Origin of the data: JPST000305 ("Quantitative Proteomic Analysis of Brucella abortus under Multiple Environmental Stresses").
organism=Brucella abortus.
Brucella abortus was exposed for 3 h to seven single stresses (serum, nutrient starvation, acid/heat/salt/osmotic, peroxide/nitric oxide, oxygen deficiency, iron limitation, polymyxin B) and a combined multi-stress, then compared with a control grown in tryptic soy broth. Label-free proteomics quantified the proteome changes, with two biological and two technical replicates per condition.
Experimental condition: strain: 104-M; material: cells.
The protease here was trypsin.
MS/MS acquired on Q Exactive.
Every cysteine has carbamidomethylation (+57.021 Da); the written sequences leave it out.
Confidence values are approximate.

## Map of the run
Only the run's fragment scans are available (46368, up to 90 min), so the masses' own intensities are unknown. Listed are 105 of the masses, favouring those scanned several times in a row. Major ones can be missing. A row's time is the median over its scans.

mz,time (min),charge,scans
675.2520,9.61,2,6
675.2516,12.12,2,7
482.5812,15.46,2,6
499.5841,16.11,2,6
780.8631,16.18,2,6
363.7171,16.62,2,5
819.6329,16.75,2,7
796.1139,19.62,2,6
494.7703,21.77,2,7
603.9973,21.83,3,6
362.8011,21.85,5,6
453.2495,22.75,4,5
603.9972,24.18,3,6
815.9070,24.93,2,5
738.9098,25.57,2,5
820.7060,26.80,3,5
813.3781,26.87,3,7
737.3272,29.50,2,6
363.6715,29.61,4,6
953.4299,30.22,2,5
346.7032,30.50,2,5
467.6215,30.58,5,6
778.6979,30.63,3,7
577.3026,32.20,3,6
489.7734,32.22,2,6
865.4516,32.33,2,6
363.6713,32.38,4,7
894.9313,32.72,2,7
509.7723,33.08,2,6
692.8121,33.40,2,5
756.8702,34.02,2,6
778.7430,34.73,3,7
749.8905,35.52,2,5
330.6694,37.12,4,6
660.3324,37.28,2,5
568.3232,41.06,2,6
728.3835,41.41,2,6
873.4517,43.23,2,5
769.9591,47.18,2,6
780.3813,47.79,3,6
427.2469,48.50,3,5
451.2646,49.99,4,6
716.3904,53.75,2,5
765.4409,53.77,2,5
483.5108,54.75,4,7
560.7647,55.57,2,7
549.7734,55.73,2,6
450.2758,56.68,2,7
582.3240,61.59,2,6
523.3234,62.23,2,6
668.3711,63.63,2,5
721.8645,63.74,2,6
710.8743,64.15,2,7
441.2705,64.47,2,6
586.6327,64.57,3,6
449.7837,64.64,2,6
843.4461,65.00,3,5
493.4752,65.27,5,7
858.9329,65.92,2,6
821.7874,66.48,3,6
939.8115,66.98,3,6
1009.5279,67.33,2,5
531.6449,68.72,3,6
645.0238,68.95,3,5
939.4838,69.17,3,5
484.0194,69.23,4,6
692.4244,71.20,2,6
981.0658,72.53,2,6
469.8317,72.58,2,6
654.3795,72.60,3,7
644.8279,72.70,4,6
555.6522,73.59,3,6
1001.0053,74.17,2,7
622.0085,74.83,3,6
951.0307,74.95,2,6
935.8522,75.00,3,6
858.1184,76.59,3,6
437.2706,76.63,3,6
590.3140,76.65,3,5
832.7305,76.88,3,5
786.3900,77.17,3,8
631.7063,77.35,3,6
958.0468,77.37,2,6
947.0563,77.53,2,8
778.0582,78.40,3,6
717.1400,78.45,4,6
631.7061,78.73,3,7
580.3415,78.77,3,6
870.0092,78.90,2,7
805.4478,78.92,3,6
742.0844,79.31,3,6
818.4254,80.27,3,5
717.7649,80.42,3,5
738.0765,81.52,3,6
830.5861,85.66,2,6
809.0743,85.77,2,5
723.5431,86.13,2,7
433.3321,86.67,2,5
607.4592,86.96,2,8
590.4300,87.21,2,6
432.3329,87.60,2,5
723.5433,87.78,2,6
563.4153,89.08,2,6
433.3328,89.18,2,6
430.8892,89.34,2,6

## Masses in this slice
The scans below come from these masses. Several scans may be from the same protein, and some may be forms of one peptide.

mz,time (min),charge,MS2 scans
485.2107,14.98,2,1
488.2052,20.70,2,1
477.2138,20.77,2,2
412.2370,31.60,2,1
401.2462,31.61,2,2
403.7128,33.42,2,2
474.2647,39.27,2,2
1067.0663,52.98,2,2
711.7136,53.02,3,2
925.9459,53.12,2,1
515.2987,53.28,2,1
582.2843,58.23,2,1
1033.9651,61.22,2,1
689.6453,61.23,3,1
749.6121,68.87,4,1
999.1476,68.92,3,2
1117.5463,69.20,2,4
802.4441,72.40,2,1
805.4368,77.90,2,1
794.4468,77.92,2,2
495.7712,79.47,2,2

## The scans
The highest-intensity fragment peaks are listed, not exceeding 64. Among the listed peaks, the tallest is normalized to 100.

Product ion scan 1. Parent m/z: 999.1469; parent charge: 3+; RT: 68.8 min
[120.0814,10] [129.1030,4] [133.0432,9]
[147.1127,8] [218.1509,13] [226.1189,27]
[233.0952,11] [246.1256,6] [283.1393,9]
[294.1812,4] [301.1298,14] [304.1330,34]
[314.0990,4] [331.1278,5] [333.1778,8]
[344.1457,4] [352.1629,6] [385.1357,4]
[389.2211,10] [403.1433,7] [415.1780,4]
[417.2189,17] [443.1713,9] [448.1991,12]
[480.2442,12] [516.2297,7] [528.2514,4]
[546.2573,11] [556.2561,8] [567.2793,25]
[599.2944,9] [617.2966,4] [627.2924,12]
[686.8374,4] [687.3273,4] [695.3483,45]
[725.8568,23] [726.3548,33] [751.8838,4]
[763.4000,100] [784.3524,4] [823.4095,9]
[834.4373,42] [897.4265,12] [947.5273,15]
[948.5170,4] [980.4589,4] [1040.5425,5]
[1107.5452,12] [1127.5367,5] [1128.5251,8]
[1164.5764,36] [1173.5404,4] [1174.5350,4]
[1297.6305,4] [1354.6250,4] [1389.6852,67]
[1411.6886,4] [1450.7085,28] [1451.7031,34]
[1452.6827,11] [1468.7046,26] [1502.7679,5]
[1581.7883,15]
What each peak is: F immonium at 120.08 | y1-H2O at 129.10 | C(cam) immonium at 133.04 | y1 at 147.11 | y2 at 218.15 | internal PQ at 226.12 | internal PQG at 283.14 | y3 at 333.18 | b3 at 344.15 | internal DDTA at 403.14 | internal PQGC at 443.17 | y4 at 480.24 | b5 at 516.23 | internal PVSFD at 546.26 | internal PQGCL at 556.26 | y5 at 567.28 | internal PVSFDA at 617.30 | internal PQGCLA at 627.29 | y13-NH3++ at 686.84 | y13++ at 695.35 | y14++ at 751.88 | y7 at 763.40 | b8 at 784.35 | y8 at 834.44 | b9 at 897.43 | y9 at 947.53 | b10-H2O at 980.46 | y10 at 1107.55 | b11-H2O at 1127.54 | b11-NH3 at 1128.53 | y11 at 1164.58 | y13 at 1389.69 | y14 at 1502.77
Putative peptide: IDDTAGPNLTFSTCLPQGCLAPVSFDAK
Match confidence: 0.99
Protein: Invasion protein B homolog BruAb1_0366 (BruAb1_0366, Q57F20)

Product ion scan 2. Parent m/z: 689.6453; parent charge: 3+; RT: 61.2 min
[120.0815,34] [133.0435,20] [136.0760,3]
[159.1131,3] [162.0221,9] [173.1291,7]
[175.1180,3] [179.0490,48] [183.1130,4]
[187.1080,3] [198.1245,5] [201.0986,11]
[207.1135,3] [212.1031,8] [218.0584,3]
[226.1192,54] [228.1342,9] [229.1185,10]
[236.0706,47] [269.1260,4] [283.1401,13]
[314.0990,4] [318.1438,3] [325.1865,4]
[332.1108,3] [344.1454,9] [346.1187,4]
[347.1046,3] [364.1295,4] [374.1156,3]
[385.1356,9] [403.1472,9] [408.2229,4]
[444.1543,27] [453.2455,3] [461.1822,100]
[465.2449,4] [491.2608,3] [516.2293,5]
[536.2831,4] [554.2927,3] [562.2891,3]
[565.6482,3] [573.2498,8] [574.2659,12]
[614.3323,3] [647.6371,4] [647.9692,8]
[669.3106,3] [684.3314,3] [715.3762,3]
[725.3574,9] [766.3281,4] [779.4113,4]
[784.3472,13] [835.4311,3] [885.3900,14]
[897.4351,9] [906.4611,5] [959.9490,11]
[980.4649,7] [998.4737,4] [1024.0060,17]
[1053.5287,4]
Against scan 1, the neutral mass is about 928.50 Da lighter. Shared peaks include scan 1's b3, b5, b8 and b9. Shifted by that mass: that scan's y11 to 236.07 (y2 here), y13 to 461.18 (y4 here), y14 to 574.27 (y5 here).
What each peak is: F immonium at 120.08 | C(cam) immonium at 133.04 | y1 at 179.05 | internal PQ-CO at 198.12 | internal PN at 212.10 | y2-H2O at 218.06 | internal PQ at 226.12 | internal NL at 228.13 | b2 at 229.12 | y2 at 236.07 | internal GPN at 269.13 | internal PQG at 283.14 | internal DDT-H2O at 314.10 | internal PNL at 325.19 | internal DDT at 332.11 | b3 at 344.15 | y3-H2O at 346.12 | y3-NH3 at 347.10 | y3 at 364.13 | internal DDTA at 403.15 | y4-NH3 at 444.15 | y4 at 461.18 | b5 at 516.23 | b6 at 573.25 | y5 at 574.27 | b8-H2O at 766.33 | b8 at 784.35 | b9 at 897.44 | b10-H2O at 980.46 | b10 at 998.47
Putative peptide: IDDTAGPNLTFSTCLPQGC
Match confidence: 0.99
Protein: Invasion protein B homolog BruAb1_0366 (BruAb1_0366, Q57F20)

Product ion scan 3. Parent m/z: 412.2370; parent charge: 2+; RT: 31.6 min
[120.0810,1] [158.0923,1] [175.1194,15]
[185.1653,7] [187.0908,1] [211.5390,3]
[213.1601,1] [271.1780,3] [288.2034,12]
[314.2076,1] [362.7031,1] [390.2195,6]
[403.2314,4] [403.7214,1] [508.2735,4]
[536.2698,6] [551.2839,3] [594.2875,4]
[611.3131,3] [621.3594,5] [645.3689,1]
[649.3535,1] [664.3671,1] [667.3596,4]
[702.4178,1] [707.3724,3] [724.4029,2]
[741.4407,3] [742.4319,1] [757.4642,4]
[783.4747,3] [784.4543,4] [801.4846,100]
What each peak is: y1-NH3 at 158.09 | y1 at 175.12 | a2 at 185.17 | b2 at 213.16 | y2-NH3 at 271.18 | y2 at 288.20 | b3 at 314.21 | y6++ at 362.70 | prec-H2O++ at 403.23 | prec-NH3++ at 403.72 | a5 at 508.27 | b5 at 536.27 | y5-NH3 at 594.29 | y5 at 611.31 | a6 at 621.36 | b6 at 649.35 | y6-NH3 at 707.37 | y6 at 724.40
Putative peptide: VLTAELR, carrying a sodium ion in place of a proton (+21.982 Da) at an undetermined site
Match confidence: 0.90
Protein: Invasion protein B homolog BruAb1_0366 (BruAb1_0366, Q57F20)

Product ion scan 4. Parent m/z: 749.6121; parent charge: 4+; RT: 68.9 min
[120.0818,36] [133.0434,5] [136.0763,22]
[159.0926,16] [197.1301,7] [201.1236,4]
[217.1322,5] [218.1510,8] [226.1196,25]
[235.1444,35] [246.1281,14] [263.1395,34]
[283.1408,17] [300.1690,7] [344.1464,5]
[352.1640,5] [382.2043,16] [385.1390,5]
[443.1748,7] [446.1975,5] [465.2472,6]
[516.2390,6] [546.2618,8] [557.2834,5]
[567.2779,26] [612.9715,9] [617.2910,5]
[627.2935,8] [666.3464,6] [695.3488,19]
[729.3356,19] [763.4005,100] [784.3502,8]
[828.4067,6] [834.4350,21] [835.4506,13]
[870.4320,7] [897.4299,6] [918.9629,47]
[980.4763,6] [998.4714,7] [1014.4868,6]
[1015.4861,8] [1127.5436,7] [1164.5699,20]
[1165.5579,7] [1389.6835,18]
The same neutral mass as scan 1, at another charge and at about the same time. Recurring here: scan 1's b9, y2, y5, y7, y8, y11, y13 and y13++.
What each peak is: F immonium at 120.08 | C(cam) immonium at 133.04 | internal PV at 197.13 | a2 at 201.12 | y2 at 218.15 | internal PQ at 226.12 | internal PQG at 283.14 | b3 at 344.15 | y7++ at 382.20 | internal PQGC at 443.17 | b5 at 516.24 | y5 at 567.28 | internal PVSFDA at 617.29 | internal PQGCLA at 627.29 | y6 at 666.35 | y13++ at 695.35 | y7 at 763.40 | b8 at 784.35 | y8 at 834.44 | b9 at 897.43 | b10-H2O at 980.48 | b10 at 998.47 | b11-H2O at 1127.54 | y11 at 1164.57 | y13 at 1389.68
Putative peptide: IDDTAGPNLTFSTCLPQGCLAPVSFDAK
Match confidence: 0.90
Protein: Invasion protein B homolog BruAb1_0366 (BruAb1_0366, Q57F20)
Likely interfering peptide: VYFPPDANTLLWVGDHCLK (3+), giving b2 at 263.14 | y4 at 557.28 | y6 at 729.34 | y7 at 828.41 | y8 at 1014.49

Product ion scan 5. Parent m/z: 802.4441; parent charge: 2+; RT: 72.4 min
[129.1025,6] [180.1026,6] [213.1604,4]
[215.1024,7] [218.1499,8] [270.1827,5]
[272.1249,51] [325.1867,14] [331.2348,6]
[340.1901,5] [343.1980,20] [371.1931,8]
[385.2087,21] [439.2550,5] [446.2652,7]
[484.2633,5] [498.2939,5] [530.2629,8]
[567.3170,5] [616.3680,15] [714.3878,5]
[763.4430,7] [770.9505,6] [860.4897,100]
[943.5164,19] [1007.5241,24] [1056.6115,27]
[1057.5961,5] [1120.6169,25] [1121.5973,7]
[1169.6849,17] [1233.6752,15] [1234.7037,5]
What each peak is: y1-H2O at 129.10 | internal VL at 213.16 | b2 at 215.10 | y2 at 218.15 | internal GVL at 270.18 | b3 at 272.12 | y3 at 331.23 | a4 at 343.20 | b4 at 371.19 | internal DGVL at 385.21 | y4 at 446.27 | internal PFGLD at 530.26 | y6 at 616.37 | y7 at 763.44 | y8 at 860.49 | y9 at 1007.52 | y10-CH4SO at 1056.61 | y10 at 1120.62
Putative peptide: VDGVLLM(ox)PFGLDLAK
Match confidence: 0.99
Protein: Invasion protein B homolog BruAb1_0366 (BruAb1_0366, Q57F20)

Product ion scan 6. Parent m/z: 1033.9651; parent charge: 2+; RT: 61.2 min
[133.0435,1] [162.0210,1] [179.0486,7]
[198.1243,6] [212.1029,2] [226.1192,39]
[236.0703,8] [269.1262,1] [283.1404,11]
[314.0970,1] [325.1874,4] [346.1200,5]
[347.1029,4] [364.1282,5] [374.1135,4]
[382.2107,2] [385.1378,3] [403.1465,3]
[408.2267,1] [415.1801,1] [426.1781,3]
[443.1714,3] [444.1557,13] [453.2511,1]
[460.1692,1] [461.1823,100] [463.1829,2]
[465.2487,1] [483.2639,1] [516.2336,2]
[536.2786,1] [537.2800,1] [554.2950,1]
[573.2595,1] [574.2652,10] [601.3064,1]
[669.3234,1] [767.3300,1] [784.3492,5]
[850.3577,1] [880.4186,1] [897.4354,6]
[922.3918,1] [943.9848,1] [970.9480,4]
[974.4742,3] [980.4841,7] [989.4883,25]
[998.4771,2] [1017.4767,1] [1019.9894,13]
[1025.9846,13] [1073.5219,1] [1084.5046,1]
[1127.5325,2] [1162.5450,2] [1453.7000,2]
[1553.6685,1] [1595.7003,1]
Same neutral mass as scan 2, at another charge and at about the same time. Shared peaks include scan 2's b8, b9, b10, y1, y2, y3, y4 and y5.
What each peak is: C(cam) immonium at 133.04 | y1 at 179.05 | internal PQ-CO at 198.12 | internal PN at 212.10 | internal PQ at 226.12 | y2 at 236.07 | internal GPN at 269.13 | internal PQG at 283.14 | internal PNL at 325.19 | y3-H2O at 346.12 | y3-NH3 at 347.10 | y3 at 364.13 | internal GPNL at 382.21 | internal DDTA at 403.15 | y4-H2O at 443.17 | y4-NH3 at 444.16 | y4 at 461.18 | b5 at 516.23 | b6 at 573.26 | y5 at 574.27 | b8-NH3 at 767.33 | b8 at 784.35 | b9-NH3 at 880.42 | b9 at 897.44 | y8 at 922.39 | b10-H2O at 980.48 | b10 at 998.48 | b11-H2O at 1127.53
Putative peptide: IDDTAGPNLTFSTCLPQGC
Match confidence: 0.99
Protein: Invasion protein B homolog BruAb1_0366 (BruAb1_0366, Q57F20)

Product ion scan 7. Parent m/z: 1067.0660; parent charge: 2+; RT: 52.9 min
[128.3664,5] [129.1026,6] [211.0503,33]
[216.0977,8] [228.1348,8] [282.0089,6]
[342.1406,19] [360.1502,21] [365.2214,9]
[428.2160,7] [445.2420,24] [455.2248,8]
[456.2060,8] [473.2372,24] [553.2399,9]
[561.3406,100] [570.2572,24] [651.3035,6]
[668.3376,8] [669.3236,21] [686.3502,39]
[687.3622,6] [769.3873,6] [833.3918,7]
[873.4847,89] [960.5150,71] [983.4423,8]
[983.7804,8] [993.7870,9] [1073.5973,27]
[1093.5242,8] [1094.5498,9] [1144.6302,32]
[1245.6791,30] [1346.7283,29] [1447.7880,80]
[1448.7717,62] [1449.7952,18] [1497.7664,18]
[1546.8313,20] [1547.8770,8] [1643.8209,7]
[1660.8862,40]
What each peak is: y1-H2O at 129.10 | internal TN at 216.10 | internal NI at 228.13 | b4-H2O at 342.14 | b4 at 360.15 | y3 at 365.22 | a5 at 445.24 | b5-H2O at 455.22 | b5-NH3 at 456.21 | b5 at 473.24 | y5 at 561.34 | b6-NH3 at 570.26 | b7-H2O at 668.34 | b7-NH3 at 669.32 | b7 at 686.35 | b8-H2O at 769.39 | y8 at 873.48 | y9 at 960.52 | y10 at 1073.60 | y11 at 1144.63 | y12 at 1245.68 | y13 at 1346.73 | y14 at 1447.79 | y15 at 1546.83 | y16 at 1660.89
Putative peptide: SGTNINVTTTALSPSQPVAFK
Match confidence: 0.99
Protein: Invasion protein B homolog BruAb1_0366 (BruAb1_0366, Q57F20)

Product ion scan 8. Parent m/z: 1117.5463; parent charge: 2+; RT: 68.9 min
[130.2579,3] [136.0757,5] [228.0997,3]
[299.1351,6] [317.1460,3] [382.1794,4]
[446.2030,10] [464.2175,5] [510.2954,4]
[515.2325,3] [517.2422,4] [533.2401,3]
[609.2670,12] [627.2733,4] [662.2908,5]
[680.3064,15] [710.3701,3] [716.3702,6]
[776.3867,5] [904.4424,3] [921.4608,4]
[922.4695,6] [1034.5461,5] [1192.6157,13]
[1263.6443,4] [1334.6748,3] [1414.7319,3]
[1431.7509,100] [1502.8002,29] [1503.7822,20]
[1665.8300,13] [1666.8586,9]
What each peak is: no assignments
Putative peptide: unidentified

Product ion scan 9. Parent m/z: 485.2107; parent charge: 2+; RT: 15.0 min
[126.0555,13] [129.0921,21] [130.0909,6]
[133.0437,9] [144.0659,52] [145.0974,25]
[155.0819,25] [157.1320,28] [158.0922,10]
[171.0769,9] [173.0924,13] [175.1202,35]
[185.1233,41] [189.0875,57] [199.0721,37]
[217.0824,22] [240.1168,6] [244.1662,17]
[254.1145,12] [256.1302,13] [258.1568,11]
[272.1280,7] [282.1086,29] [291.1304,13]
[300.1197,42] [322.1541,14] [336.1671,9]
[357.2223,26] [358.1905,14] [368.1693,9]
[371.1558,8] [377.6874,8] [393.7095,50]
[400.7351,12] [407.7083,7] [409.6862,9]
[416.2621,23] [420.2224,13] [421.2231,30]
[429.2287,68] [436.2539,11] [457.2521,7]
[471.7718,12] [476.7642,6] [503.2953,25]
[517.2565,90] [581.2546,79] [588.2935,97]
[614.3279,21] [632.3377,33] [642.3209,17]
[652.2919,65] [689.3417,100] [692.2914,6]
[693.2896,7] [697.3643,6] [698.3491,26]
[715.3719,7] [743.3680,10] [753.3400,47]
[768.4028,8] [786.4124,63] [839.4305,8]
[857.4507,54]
What each peak is: C(cam) immonium at 133.04 | y1-NH3 at 158.09 | y1 at 175.12 | a2 at 189.09 | b2-H2O at 199.07 | b2 at 217.08 | y2-CH4SO at 258.16 | y4++ at 291.13 | b3-H2O at 300.12 | y2 at 322.15 | y3-CH4SO at 357.22 | y6-H2O++ at 368.17 | b4-H2O at 371.16 | y3 at 421.22 | y4-CH4SO at 517.26 | y4 at 581.25 | y5-CH4SO at 588.29 | y5 at 652.29 | y6-CH4SO at 689.34 | y6 at 753.34
Putative peptide: DTTACVM(ox)R
Match confidence: 0.99
Protein: Invasion protein B homolog BruAb1_0366 (BruAb1_0366, Q57F20)

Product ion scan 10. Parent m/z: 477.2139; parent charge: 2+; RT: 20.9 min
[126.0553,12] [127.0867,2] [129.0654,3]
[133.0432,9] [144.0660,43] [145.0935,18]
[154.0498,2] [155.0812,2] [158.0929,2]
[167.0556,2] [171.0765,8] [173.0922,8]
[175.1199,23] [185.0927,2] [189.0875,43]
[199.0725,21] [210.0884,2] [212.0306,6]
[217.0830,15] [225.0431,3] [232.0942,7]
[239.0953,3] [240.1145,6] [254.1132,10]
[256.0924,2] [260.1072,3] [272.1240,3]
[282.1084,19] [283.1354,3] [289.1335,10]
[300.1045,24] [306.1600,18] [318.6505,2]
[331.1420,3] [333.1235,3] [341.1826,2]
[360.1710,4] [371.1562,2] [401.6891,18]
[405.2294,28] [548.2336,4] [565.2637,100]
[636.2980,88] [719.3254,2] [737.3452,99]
Compared with scan 9, this peptide measures about 15.99 Da lighter. Recurring here: scan 9's b2 and y1. Shifted by that mass, divided by the ion's charge: scan 9's y2 to 306.16, y3 to 405.23, y4 to 565.26, y4++ to 283.14, y5 to 636.30.
What each peak is: C(cam) immonium at 133.04 | internal TA-H2O at 155.08 | y1-NH3 at 158.09 | internal TA at 173.09 | y1 at 175.12 | a2 at 189.09 | b2-H2O at 199.07 | b2 at 217.08 | internal CV at 260.11 | y4++ at 283.14 | y2-NH3 at 289.13 | y2 at 306.16 | y5++ at 318.65 | internal ACV at 331.14 | internal TAC at 333.12 | y6-H2O++ at 360.17 | b4-H2O at 371.16 | y3 at 405.23 | y4-NH3 at 548.23 | y4 at 565.26 | y5 at 636.30 | y6 at 737.35
Putative peptide: DTTACVMR
Match confidence: 0.99
Protein: Invasion protein B homolog BruAb1_0366 (BruAb1_0366, Q57F20)

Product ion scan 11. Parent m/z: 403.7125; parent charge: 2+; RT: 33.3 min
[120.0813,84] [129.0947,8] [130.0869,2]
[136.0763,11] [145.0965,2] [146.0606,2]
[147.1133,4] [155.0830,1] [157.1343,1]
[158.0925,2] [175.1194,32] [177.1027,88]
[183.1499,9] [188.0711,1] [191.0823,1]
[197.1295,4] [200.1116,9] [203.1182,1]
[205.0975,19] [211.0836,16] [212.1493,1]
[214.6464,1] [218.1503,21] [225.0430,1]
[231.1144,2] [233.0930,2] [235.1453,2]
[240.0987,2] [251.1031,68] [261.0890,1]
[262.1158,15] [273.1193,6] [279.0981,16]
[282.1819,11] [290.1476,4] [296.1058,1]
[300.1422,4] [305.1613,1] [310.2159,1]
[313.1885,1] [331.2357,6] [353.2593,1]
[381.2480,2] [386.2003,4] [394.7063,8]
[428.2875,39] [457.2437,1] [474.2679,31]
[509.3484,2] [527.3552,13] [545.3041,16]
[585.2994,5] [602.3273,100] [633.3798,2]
What each peak is: F immonium at 120.08 | y1-NH3 at 158.09 | y1 at 175.12 | a2 at 177.10 | b2 at 205.10 | b3 at 262.12 | y2-NH3 at 273.12 | y2 at 290.15 | internal GAAL at 313.19 | y3-NH3 at 386.20 | prec-H2O++ at 394.71 | y4-NH3 at 457.24 | y4 at 474.27 | y5 at 545.30 | y6-NH3 at 585.30 | y6 at 602.33
Putative peptide: GFGAALDR
Match confidence: 0.99
Protein: Invasion protein B homolog BruAb1_0366 (BruAb1_0366, Q57F20)

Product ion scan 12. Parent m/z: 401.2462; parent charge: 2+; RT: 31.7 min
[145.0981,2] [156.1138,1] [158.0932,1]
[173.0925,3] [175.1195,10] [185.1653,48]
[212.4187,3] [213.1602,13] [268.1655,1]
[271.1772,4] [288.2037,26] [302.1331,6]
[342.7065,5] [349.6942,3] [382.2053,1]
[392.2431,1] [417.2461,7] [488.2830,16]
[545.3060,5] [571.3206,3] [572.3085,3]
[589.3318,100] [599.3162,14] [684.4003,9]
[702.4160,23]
Relative to scan 3, this peptide measures about 21.98 Da lighter. Shared peaks include that scan's b2, y1 and y2. Shifted by that mass: that scan's y5 to 589.33, y6 to 702.42.
What each peak is: internal TA-CO at 145.10 | y1-NH3 at 158.09 | internal TA at 173.09 | y1 at 175.12 | a2 at 185.17 | b2 at 213.16 | y2-NH3 at 271.18 | y2 at 288.20 | internal TAE at 302.13 | y6-H2O++ at 342.71 | prec-H2O++ at 392.24 | y3 at 417.25 | y4 at 488.28 | y5-H2O at 571.32 | y5-NH3 at 572.31 | y5 at 589.33 | y6-H2O at 684.40 | y6 at 702.42
Putative peptide: VLTAELR
Match confidence: 0.99
Protein: Invasion protein B homolog BruAb1_0366 (BruAb1_0366, Q57F20)

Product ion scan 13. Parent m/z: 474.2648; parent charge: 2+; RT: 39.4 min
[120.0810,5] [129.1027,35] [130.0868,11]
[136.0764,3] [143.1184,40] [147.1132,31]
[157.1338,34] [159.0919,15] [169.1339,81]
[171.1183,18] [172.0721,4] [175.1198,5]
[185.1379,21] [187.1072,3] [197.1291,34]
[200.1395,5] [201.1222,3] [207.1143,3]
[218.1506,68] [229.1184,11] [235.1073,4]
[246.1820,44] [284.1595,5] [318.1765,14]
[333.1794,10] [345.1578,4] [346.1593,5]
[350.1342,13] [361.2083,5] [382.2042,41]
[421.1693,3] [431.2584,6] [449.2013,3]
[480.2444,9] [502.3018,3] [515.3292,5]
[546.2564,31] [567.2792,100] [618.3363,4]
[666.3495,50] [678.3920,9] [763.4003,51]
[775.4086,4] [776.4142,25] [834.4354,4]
Compared with scan 1, the neutral mass is about 2047.90 Da lighter. Shared peaks include that scan's y1, y2, y3, y4, y5, y7 and y8.
What each peak is: F immonium at 120.08 | y1-H2O at 129.10 | y1-NH3 at 130.09 | y1 at 147.11 | a2 at 157.13 | internal PV-CO at 169.13 | internal VS at 187.11 | internal PV at 197.13 | y2-H2O at 200.14 | y2-NH3 at 201.12 | internal SF-CO at 207.11 | y2 at 218.15 | internal SF at 235.11 | internal PVS at 284.16 | y3 at 333.18 | internal SFD at 350.13 | y7++ at 382.20 | internal VSFD at 449.20 | y4 at 480.24 | internal PVSFD at 546.26 | y5 at 567.28 | y6 at 666.35 | y7 at 763.40 | y8 at 834.44
Putative peptide: LAPVSFDAK
Match confidence: 0.99
Protein: Invasion protein B homolog BruAb1_0366 (BruAb1_0366, Q57F20)

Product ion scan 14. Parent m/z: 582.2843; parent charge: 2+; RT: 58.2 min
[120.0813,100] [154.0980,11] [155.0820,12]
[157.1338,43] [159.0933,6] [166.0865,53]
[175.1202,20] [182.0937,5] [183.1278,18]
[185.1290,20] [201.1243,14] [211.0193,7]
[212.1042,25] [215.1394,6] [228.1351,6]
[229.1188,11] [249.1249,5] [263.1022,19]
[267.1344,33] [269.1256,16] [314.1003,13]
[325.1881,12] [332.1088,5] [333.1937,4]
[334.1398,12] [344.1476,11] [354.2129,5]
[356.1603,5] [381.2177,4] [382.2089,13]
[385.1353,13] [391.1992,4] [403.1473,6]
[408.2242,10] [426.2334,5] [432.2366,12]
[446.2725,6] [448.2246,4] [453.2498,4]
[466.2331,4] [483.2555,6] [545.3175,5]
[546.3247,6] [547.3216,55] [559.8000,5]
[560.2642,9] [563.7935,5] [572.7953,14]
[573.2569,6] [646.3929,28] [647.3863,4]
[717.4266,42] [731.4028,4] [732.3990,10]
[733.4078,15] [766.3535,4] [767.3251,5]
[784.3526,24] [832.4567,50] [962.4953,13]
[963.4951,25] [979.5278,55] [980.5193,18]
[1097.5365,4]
Relative to scan 2, this peptide measures about 903.36 Da lighter. Shared peaks include scan 2's b2, b3, b6 and b8.
What each peak is: F immonium at 120.08 | y1 at 166.09 | a2 at 201.12 | b2 at 229.12 | y2-H2O at 249.12 | y2 at 267.13 | internal GPN at 269.13 | internal DDT-H2O at 314.10 | internal PNL at 325.19 | internal DDT at 332.11 | b3 at 344.15 | internal GPNL at 382.21 | internal DDTA at 403.15 | internal PNLT at 426.23 | b6 at 573.26 | b8-NH3 at 767.33 | b8 at 784.35
Putative peptide: IDDTAGPNLTF
Match confidence: 0.99
Protein: Invasion protein B homolog BruAb1_0366 (BruAb1_0366, Q57F20)

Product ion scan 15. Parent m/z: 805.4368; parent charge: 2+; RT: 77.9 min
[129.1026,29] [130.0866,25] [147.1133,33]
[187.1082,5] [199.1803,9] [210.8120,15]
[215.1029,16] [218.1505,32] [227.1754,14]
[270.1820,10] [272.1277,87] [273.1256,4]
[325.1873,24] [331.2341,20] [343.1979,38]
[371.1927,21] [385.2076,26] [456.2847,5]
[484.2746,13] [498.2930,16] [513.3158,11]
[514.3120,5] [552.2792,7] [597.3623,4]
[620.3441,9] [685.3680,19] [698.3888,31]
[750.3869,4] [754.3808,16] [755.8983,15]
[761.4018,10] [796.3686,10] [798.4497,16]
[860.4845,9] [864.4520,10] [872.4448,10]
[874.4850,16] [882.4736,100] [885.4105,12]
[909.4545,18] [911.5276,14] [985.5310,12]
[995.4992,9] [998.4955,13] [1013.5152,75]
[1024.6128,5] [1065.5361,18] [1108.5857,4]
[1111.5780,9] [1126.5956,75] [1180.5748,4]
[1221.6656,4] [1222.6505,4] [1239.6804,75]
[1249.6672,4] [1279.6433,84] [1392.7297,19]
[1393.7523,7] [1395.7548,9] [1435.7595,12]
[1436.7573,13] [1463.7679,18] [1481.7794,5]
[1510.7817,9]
Against scan 5, this peptide measures about 5.99 Da heavier. Shared peaks include that scan's b2, b3, b4, y2 and y3. Shifted by that mass: that scan's y9 to 1013.52, y10 to 1126.60.
What each peak is: y1-H2O at 129.10 | y1-NH3 at 130.09 | y1 at 147.11 | a2 at 187.11 | internal LL-CO at 199.18 | b2 at 215.10 | y2 at 218.15 | internal LL at 227.18 | internal GVL at 270.18 | b3 at 272.13 | y3 at 331.23 | a4 at 343.20 | b4 at 371.19 | internal DGVL at 385.21 | a5 at 456.28 | b5 at 484.27 | b6 at 597.36 | y11++ at 620.34 | y13++ at 698.39 | y14++ at 755.90 | y8-H2O at 864.45 | y8 at 882.47 | y9-H2O at 995.50 | y9 at 1013.52 | y10-H2O at 1108.59 | y10 at 1126.60 | y11-H2O at 1221.67 | y11-NH3 at 1222.65 | y11 at 1239.68 | b12 at 1279.64 | b13 at 1392.73 | y13 at 1395.75 | a14 at 1435.76 | a14 isotope at 1436.76 | b14 at 1463.77 | y14 at 1510.78
Putative peptide: VDGVLLMPFGLDLAK, carrying a sodium ion in place of a proton (+21.982 Da) at an undetermined site
Match confidence: 0.90
Protein: Invasion protein B homolog BruAb1_0366 (BruAb1_0366, Q57F20)

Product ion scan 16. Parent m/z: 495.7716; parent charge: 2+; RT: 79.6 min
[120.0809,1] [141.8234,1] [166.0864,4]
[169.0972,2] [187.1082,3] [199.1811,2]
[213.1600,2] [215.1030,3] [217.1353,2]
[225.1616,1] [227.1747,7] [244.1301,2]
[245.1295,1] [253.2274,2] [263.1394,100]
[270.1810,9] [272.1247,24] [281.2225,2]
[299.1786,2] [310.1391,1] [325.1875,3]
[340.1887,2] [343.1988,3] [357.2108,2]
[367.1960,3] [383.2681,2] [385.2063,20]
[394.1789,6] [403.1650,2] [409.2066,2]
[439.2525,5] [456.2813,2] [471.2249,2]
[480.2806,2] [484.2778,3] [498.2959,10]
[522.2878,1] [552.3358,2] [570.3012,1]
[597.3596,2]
Compared with scan 5, this peptide measures about 613.35 Da lighter. The peaks in common include scan 5's b2 and b3. Moved by the same mass: that scan's y9 to 394.18 (y3 here).
What each peak is: F immonium at 120.08 | y1 at 166.09 | a2 at 187.11 | internal LL-CO at 199.18 | internal VL at 213.16 | b2 at 215.10 | internal LL at 227.17 | a3 at 244.13 | y2-H2O at 245.13 | y2 at 263.14 | internal GVL at 270.18 | b3 at 272.12 | internal GVLL at 383.27 | internal DGVL at 385.21 | y3 at 394.18 | a5 at 456.28 | b5 at 484.28 | b6 at 597.36
Putative peptide: VDGVLLMPF
Match confidence: 0.98
Protein: Invasion protein B homolog BruAb1_0366 (BruAb1_0366, Q57F20)

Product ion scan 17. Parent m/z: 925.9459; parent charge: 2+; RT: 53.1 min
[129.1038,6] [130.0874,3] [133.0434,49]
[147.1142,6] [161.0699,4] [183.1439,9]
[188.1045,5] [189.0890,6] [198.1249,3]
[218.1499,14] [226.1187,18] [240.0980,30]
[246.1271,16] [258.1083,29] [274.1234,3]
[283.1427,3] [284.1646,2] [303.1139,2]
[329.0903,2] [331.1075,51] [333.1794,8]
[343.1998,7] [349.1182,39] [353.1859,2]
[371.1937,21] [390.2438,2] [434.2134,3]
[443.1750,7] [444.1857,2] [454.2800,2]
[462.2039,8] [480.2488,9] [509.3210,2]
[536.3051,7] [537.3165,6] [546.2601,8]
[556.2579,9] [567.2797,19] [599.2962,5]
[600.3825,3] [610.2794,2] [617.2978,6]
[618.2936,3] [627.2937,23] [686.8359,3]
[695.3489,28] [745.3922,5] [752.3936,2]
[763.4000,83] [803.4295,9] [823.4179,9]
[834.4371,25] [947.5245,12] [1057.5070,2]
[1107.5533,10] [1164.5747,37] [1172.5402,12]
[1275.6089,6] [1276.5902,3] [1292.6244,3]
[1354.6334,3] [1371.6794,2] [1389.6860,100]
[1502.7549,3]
Relative to scan 13, this peptide measures about 903.36 Da heavier. Shared peaks include that scan's y1, y2, y3, y4, y5, y7 and y8.
What each peak is: y1-H2O at 129.10 | y1-NH3 at 130.09 | C(cam) immonium at 133.04 | y1 at 147.11 | b2 at 189.09 | internal PQ-CO at 198.12 | y2 at 218.15 | internal PQ at 226.12 | internal CL-CO at 246.13 | internal CL at 274.12 | internal PQG at 283.14 | b3-H2O at 331.11 | y3 at 333.18 | b3 at 349.12 | internal PQGC at 443.18 | b4-H2O at 444.19 | b4 at 462.20 | y4 at 480.25 | internal PVSFD at 546.26 | internal PQGCL at 556.26 | y5 at 567.28 | internal PVSFDA at 617.30 | internal PQGCLA at 627.29 | y13-NH3++ at 686.84 | y13++ at 695.35 | y7-H2O at 745.39 | y7 at 763.40 | y8 at 834.44 | y9 at 947.52 | y10 at 1107.55 | y11 at 1164.57 | y12-NH3 at 1275.61 | y12 at 1292.62 | b13-NH3 at 1354.63 | y13-H2O at 1371.68 | y13 at 1389.69 | y14 at 1502.75
Putative peptide: STCLPQGCLAPVSFDAK
Match confidence: 0.99
Protein: Invasion protein B homolog BruAb1_0366 (BruAb1_0366, Q57F20)

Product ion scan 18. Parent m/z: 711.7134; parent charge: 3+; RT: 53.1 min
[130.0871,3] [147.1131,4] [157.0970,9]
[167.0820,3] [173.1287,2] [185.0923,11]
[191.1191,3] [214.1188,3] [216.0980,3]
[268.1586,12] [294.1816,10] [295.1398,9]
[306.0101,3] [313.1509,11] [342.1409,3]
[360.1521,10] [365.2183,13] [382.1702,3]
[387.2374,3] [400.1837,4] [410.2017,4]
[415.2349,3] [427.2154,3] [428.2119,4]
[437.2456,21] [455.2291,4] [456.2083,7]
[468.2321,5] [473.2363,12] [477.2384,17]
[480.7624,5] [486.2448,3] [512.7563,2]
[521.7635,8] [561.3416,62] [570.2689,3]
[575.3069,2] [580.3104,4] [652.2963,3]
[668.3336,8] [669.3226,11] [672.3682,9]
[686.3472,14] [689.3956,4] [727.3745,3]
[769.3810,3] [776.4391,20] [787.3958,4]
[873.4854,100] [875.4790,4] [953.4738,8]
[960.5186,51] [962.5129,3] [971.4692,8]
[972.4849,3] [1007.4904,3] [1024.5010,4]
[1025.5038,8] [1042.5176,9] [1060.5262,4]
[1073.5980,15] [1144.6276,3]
The same neutral mass as scan 7, at another charge and at about the same time. Recurring here: that scan's b5, b7, y3, y5, y8, y9, y10 and y11.
What each peak is: y1-NH3 at 130.09 | y1 at 147.11 | internal SP-CO at 157.10 | internal SP-H2O at 167.08 | internal SP at 185.09 | internal NV at 214.12 | internal TN at 216.10 | y2 at 294.18 | internal PSQ-H2O at 295.14 | internal PSQ at 313.15 | b4-H2O at 342.14 | b4 at 360.15 | y3 at 365.22 | internal SPSQ at 400.18 | internal PSQP at 410.20 | internal PVAF at 415.23 | y8++ at 437.25 | b5-H2O at 455.23 | b5-NH3 at 456.21 | b5 at 473.24 | y9++ at 480.76 | y5 at 561.34 | internal PSQPVA at 580.31 | b7-H2O at 668.33 | b7-NH3 at 669.32 | y6-NH3 at 672.37 | b7 at 686.35 | y6 at 689.40 | b8-H2O at 769.38 | y7 at 776.44 | b8 at 787.40 | y8 at 873.49 | y9 at 960.52 | b11-H2O at 1042.52 | b11 at 1060.53 | y10 at 1073.60 | y11 at 1144.63
Putative peptide: SGTNINVTTTALSPSQPVAFK
Match confidence: 0.99
Protein: Invasion protein B homolog BruAb1_0366 (BruAb1_0366, Q57F20)

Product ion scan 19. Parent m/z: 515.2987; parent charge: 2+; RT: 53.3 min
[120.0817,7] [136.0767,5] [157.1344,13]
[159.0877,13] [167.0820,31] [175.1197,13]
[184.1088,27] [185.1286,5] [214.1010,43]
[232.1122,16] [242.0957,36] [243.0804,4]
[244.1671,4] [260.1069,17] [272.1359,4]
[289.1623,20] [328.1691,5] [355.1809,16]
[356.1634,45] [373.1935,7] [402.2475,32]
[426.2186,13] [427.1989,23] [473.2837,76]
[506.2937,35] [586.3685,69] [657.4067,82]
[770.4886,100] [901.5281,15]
What each peak is: no assignments
Putative peptide: not identified

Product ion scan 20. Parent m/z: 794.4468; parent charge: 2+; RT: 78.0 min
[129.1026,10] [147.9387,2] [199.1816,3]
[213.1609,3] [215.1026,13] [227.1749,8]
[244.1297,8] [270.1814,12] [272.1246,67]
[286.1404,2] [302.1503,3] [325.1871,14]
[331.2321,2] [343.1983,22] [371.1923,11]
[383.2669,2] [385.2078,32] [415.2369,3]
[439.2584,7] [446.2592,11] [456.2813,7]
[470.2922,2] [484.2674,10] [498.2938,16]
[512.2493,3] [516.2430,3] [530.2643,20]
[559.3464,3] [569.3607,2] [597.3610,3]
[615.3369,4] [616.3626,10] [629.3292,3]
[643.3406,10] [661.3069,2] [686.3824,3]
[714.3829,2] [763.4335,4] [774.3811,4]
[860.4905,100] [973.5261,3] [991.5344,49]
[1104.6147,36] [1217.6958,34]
Against scan 5, the neutral mass is about 15.99 Da lighter. Recurring here: scan 5's b2, b3, b4, y3, y4, y6, y7 and y8. Shifted by that mass: scan 5's y9 to 991.53, y10 to 1104.61.
What each peak is: y1-H2O at 129.10 | internal LL-CO at 199.18 | internal VL at 213.16 | b2 at 215.10 | internal LL at 227.17 | a3 at 244.13 | internal GVL at 270.18 | b3 at 272.12 | internal GLD at 286.14 | internal PFG at 302.15 | y3 at 331.23 | a4 at 343.20 | b4 at 371.19 | internal GVLL at 383.27 | internal DGVL at 385.21 | internal PFGL at 415.24 | y4 at 446.26 | a5 at 456.28 | b5 at 484.27 | internal PFGLD at 530.26 | y5 at 559.35 | b6 at 597.36 | y6 at 616.36 | internal PFGLDL at 643.34 | y7 at 763.43 | y8 at 860.49 | y9-H2O at 973.53 | y9 at 991.53 | y10 at 1104.61 | y11 at 1217.70
Putative peptide: VDGVLLMPFGLDLAK
Match confidence: 0.99
Protein: Invasion protein B homolog BruAb1_0366 (BruAb1_0366, Q57F20)

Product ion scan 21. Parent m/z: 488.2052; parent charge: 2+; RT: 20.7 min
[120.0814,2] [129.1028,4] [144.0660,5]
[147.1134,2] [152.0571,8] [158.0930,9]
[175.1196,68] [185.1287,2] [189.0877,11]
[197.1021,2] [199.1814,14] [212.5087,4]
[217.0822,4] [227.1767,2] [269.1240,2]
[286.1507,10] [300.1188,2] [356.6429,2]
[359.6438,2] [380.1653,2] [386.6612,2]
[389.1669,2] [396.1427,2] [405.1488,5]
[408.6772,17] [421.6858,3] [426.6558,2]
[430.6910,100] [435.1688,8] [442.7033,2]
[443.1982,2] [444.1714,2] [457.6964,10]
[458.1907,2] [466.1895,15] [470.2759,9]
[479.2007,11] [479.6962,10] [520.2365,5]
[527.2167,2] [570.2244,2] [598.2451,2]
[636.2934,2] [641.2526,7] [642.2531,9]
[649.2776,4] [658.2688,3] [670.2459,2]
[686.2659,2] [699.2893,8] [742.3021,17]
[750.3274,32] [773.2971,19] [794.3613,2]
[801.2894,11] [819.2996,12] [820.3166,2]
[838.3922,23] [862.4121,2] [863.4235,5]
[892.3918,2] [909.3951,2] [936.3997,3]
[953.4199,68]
What each peak is: no assignments
Putative peptide: none found

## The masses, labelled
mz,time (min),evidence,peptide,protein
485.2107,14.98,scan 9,DTTACVM(ox)R,BruAb1_0366
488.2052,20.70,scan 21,not assigned,-
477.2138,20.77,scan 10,DTTACVMR,BruAb1_0366
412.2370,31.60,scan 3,VLTAELR + a sodium ion in place of a proton (+21.982 Da) (site open),BruAb1_0366
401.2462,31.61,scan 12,VLTAELR,BruAb1_0366
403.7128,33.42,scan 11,GFGAALDR,BruAb1_0366
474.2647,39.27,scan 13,LAPVSFDAK,BruAb1_0366
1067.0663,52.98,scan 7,SGTNINVTTTALSPSQPVAFK,BruAb1_0366
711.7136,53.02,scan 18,SGTNINVTTTALSPSQPVAFK,BruAb1_0366
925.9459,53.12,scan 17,STCLPQGCLAPVSFDAK,BruAb1_0366
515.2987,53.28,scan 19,not assigned,-
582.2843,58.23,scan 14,IDDTAGPNLTF,BruAb1_0366
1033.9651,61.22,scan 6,IDDTAGPNLTFSTCLPQGC,BruAb1_0366
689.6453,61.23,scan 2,IDDTAGPNLTFSTCLPQGC,BruAb1_0366
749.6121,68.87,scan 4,IDDTAGPNLTFSTCLPQGCLAPVSFDAK,BruAb1_0366
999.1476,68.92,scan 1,IDDTAGPNLTFSTCLPQGCLAPVSFDAK,BruAb1_0366
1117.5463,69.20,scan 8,not assigned,-
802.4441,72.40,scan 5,VDGVLLM(ox)PFGLDLAK,BruAb1_0366
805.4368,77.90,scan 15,"VDGVLLMPFGLDLAK and a sodium ion in place of a proton (+21.982 Da), position not fixed by the fragments",BruAb1_0366
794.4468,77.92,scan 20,VDGVLLMPFGLDLAK,BruAb1_0366
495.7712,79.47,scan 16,VDGVLLMPF,BruAb1_0366

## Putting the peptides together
- Scans 1, 2, 3, 4, 5, 6, 7, 9, 10, 11, 12, 13, 14, 15, 16, 17, 18 and 20: 11 peptides of Invasion protein B homolog BruAb1_0366 (BruAb1_0366, Q57F20). These scans cover residues 49-56, 68-74, 81-95, 101-128, 135-155 and 160-167 of its 173 residues.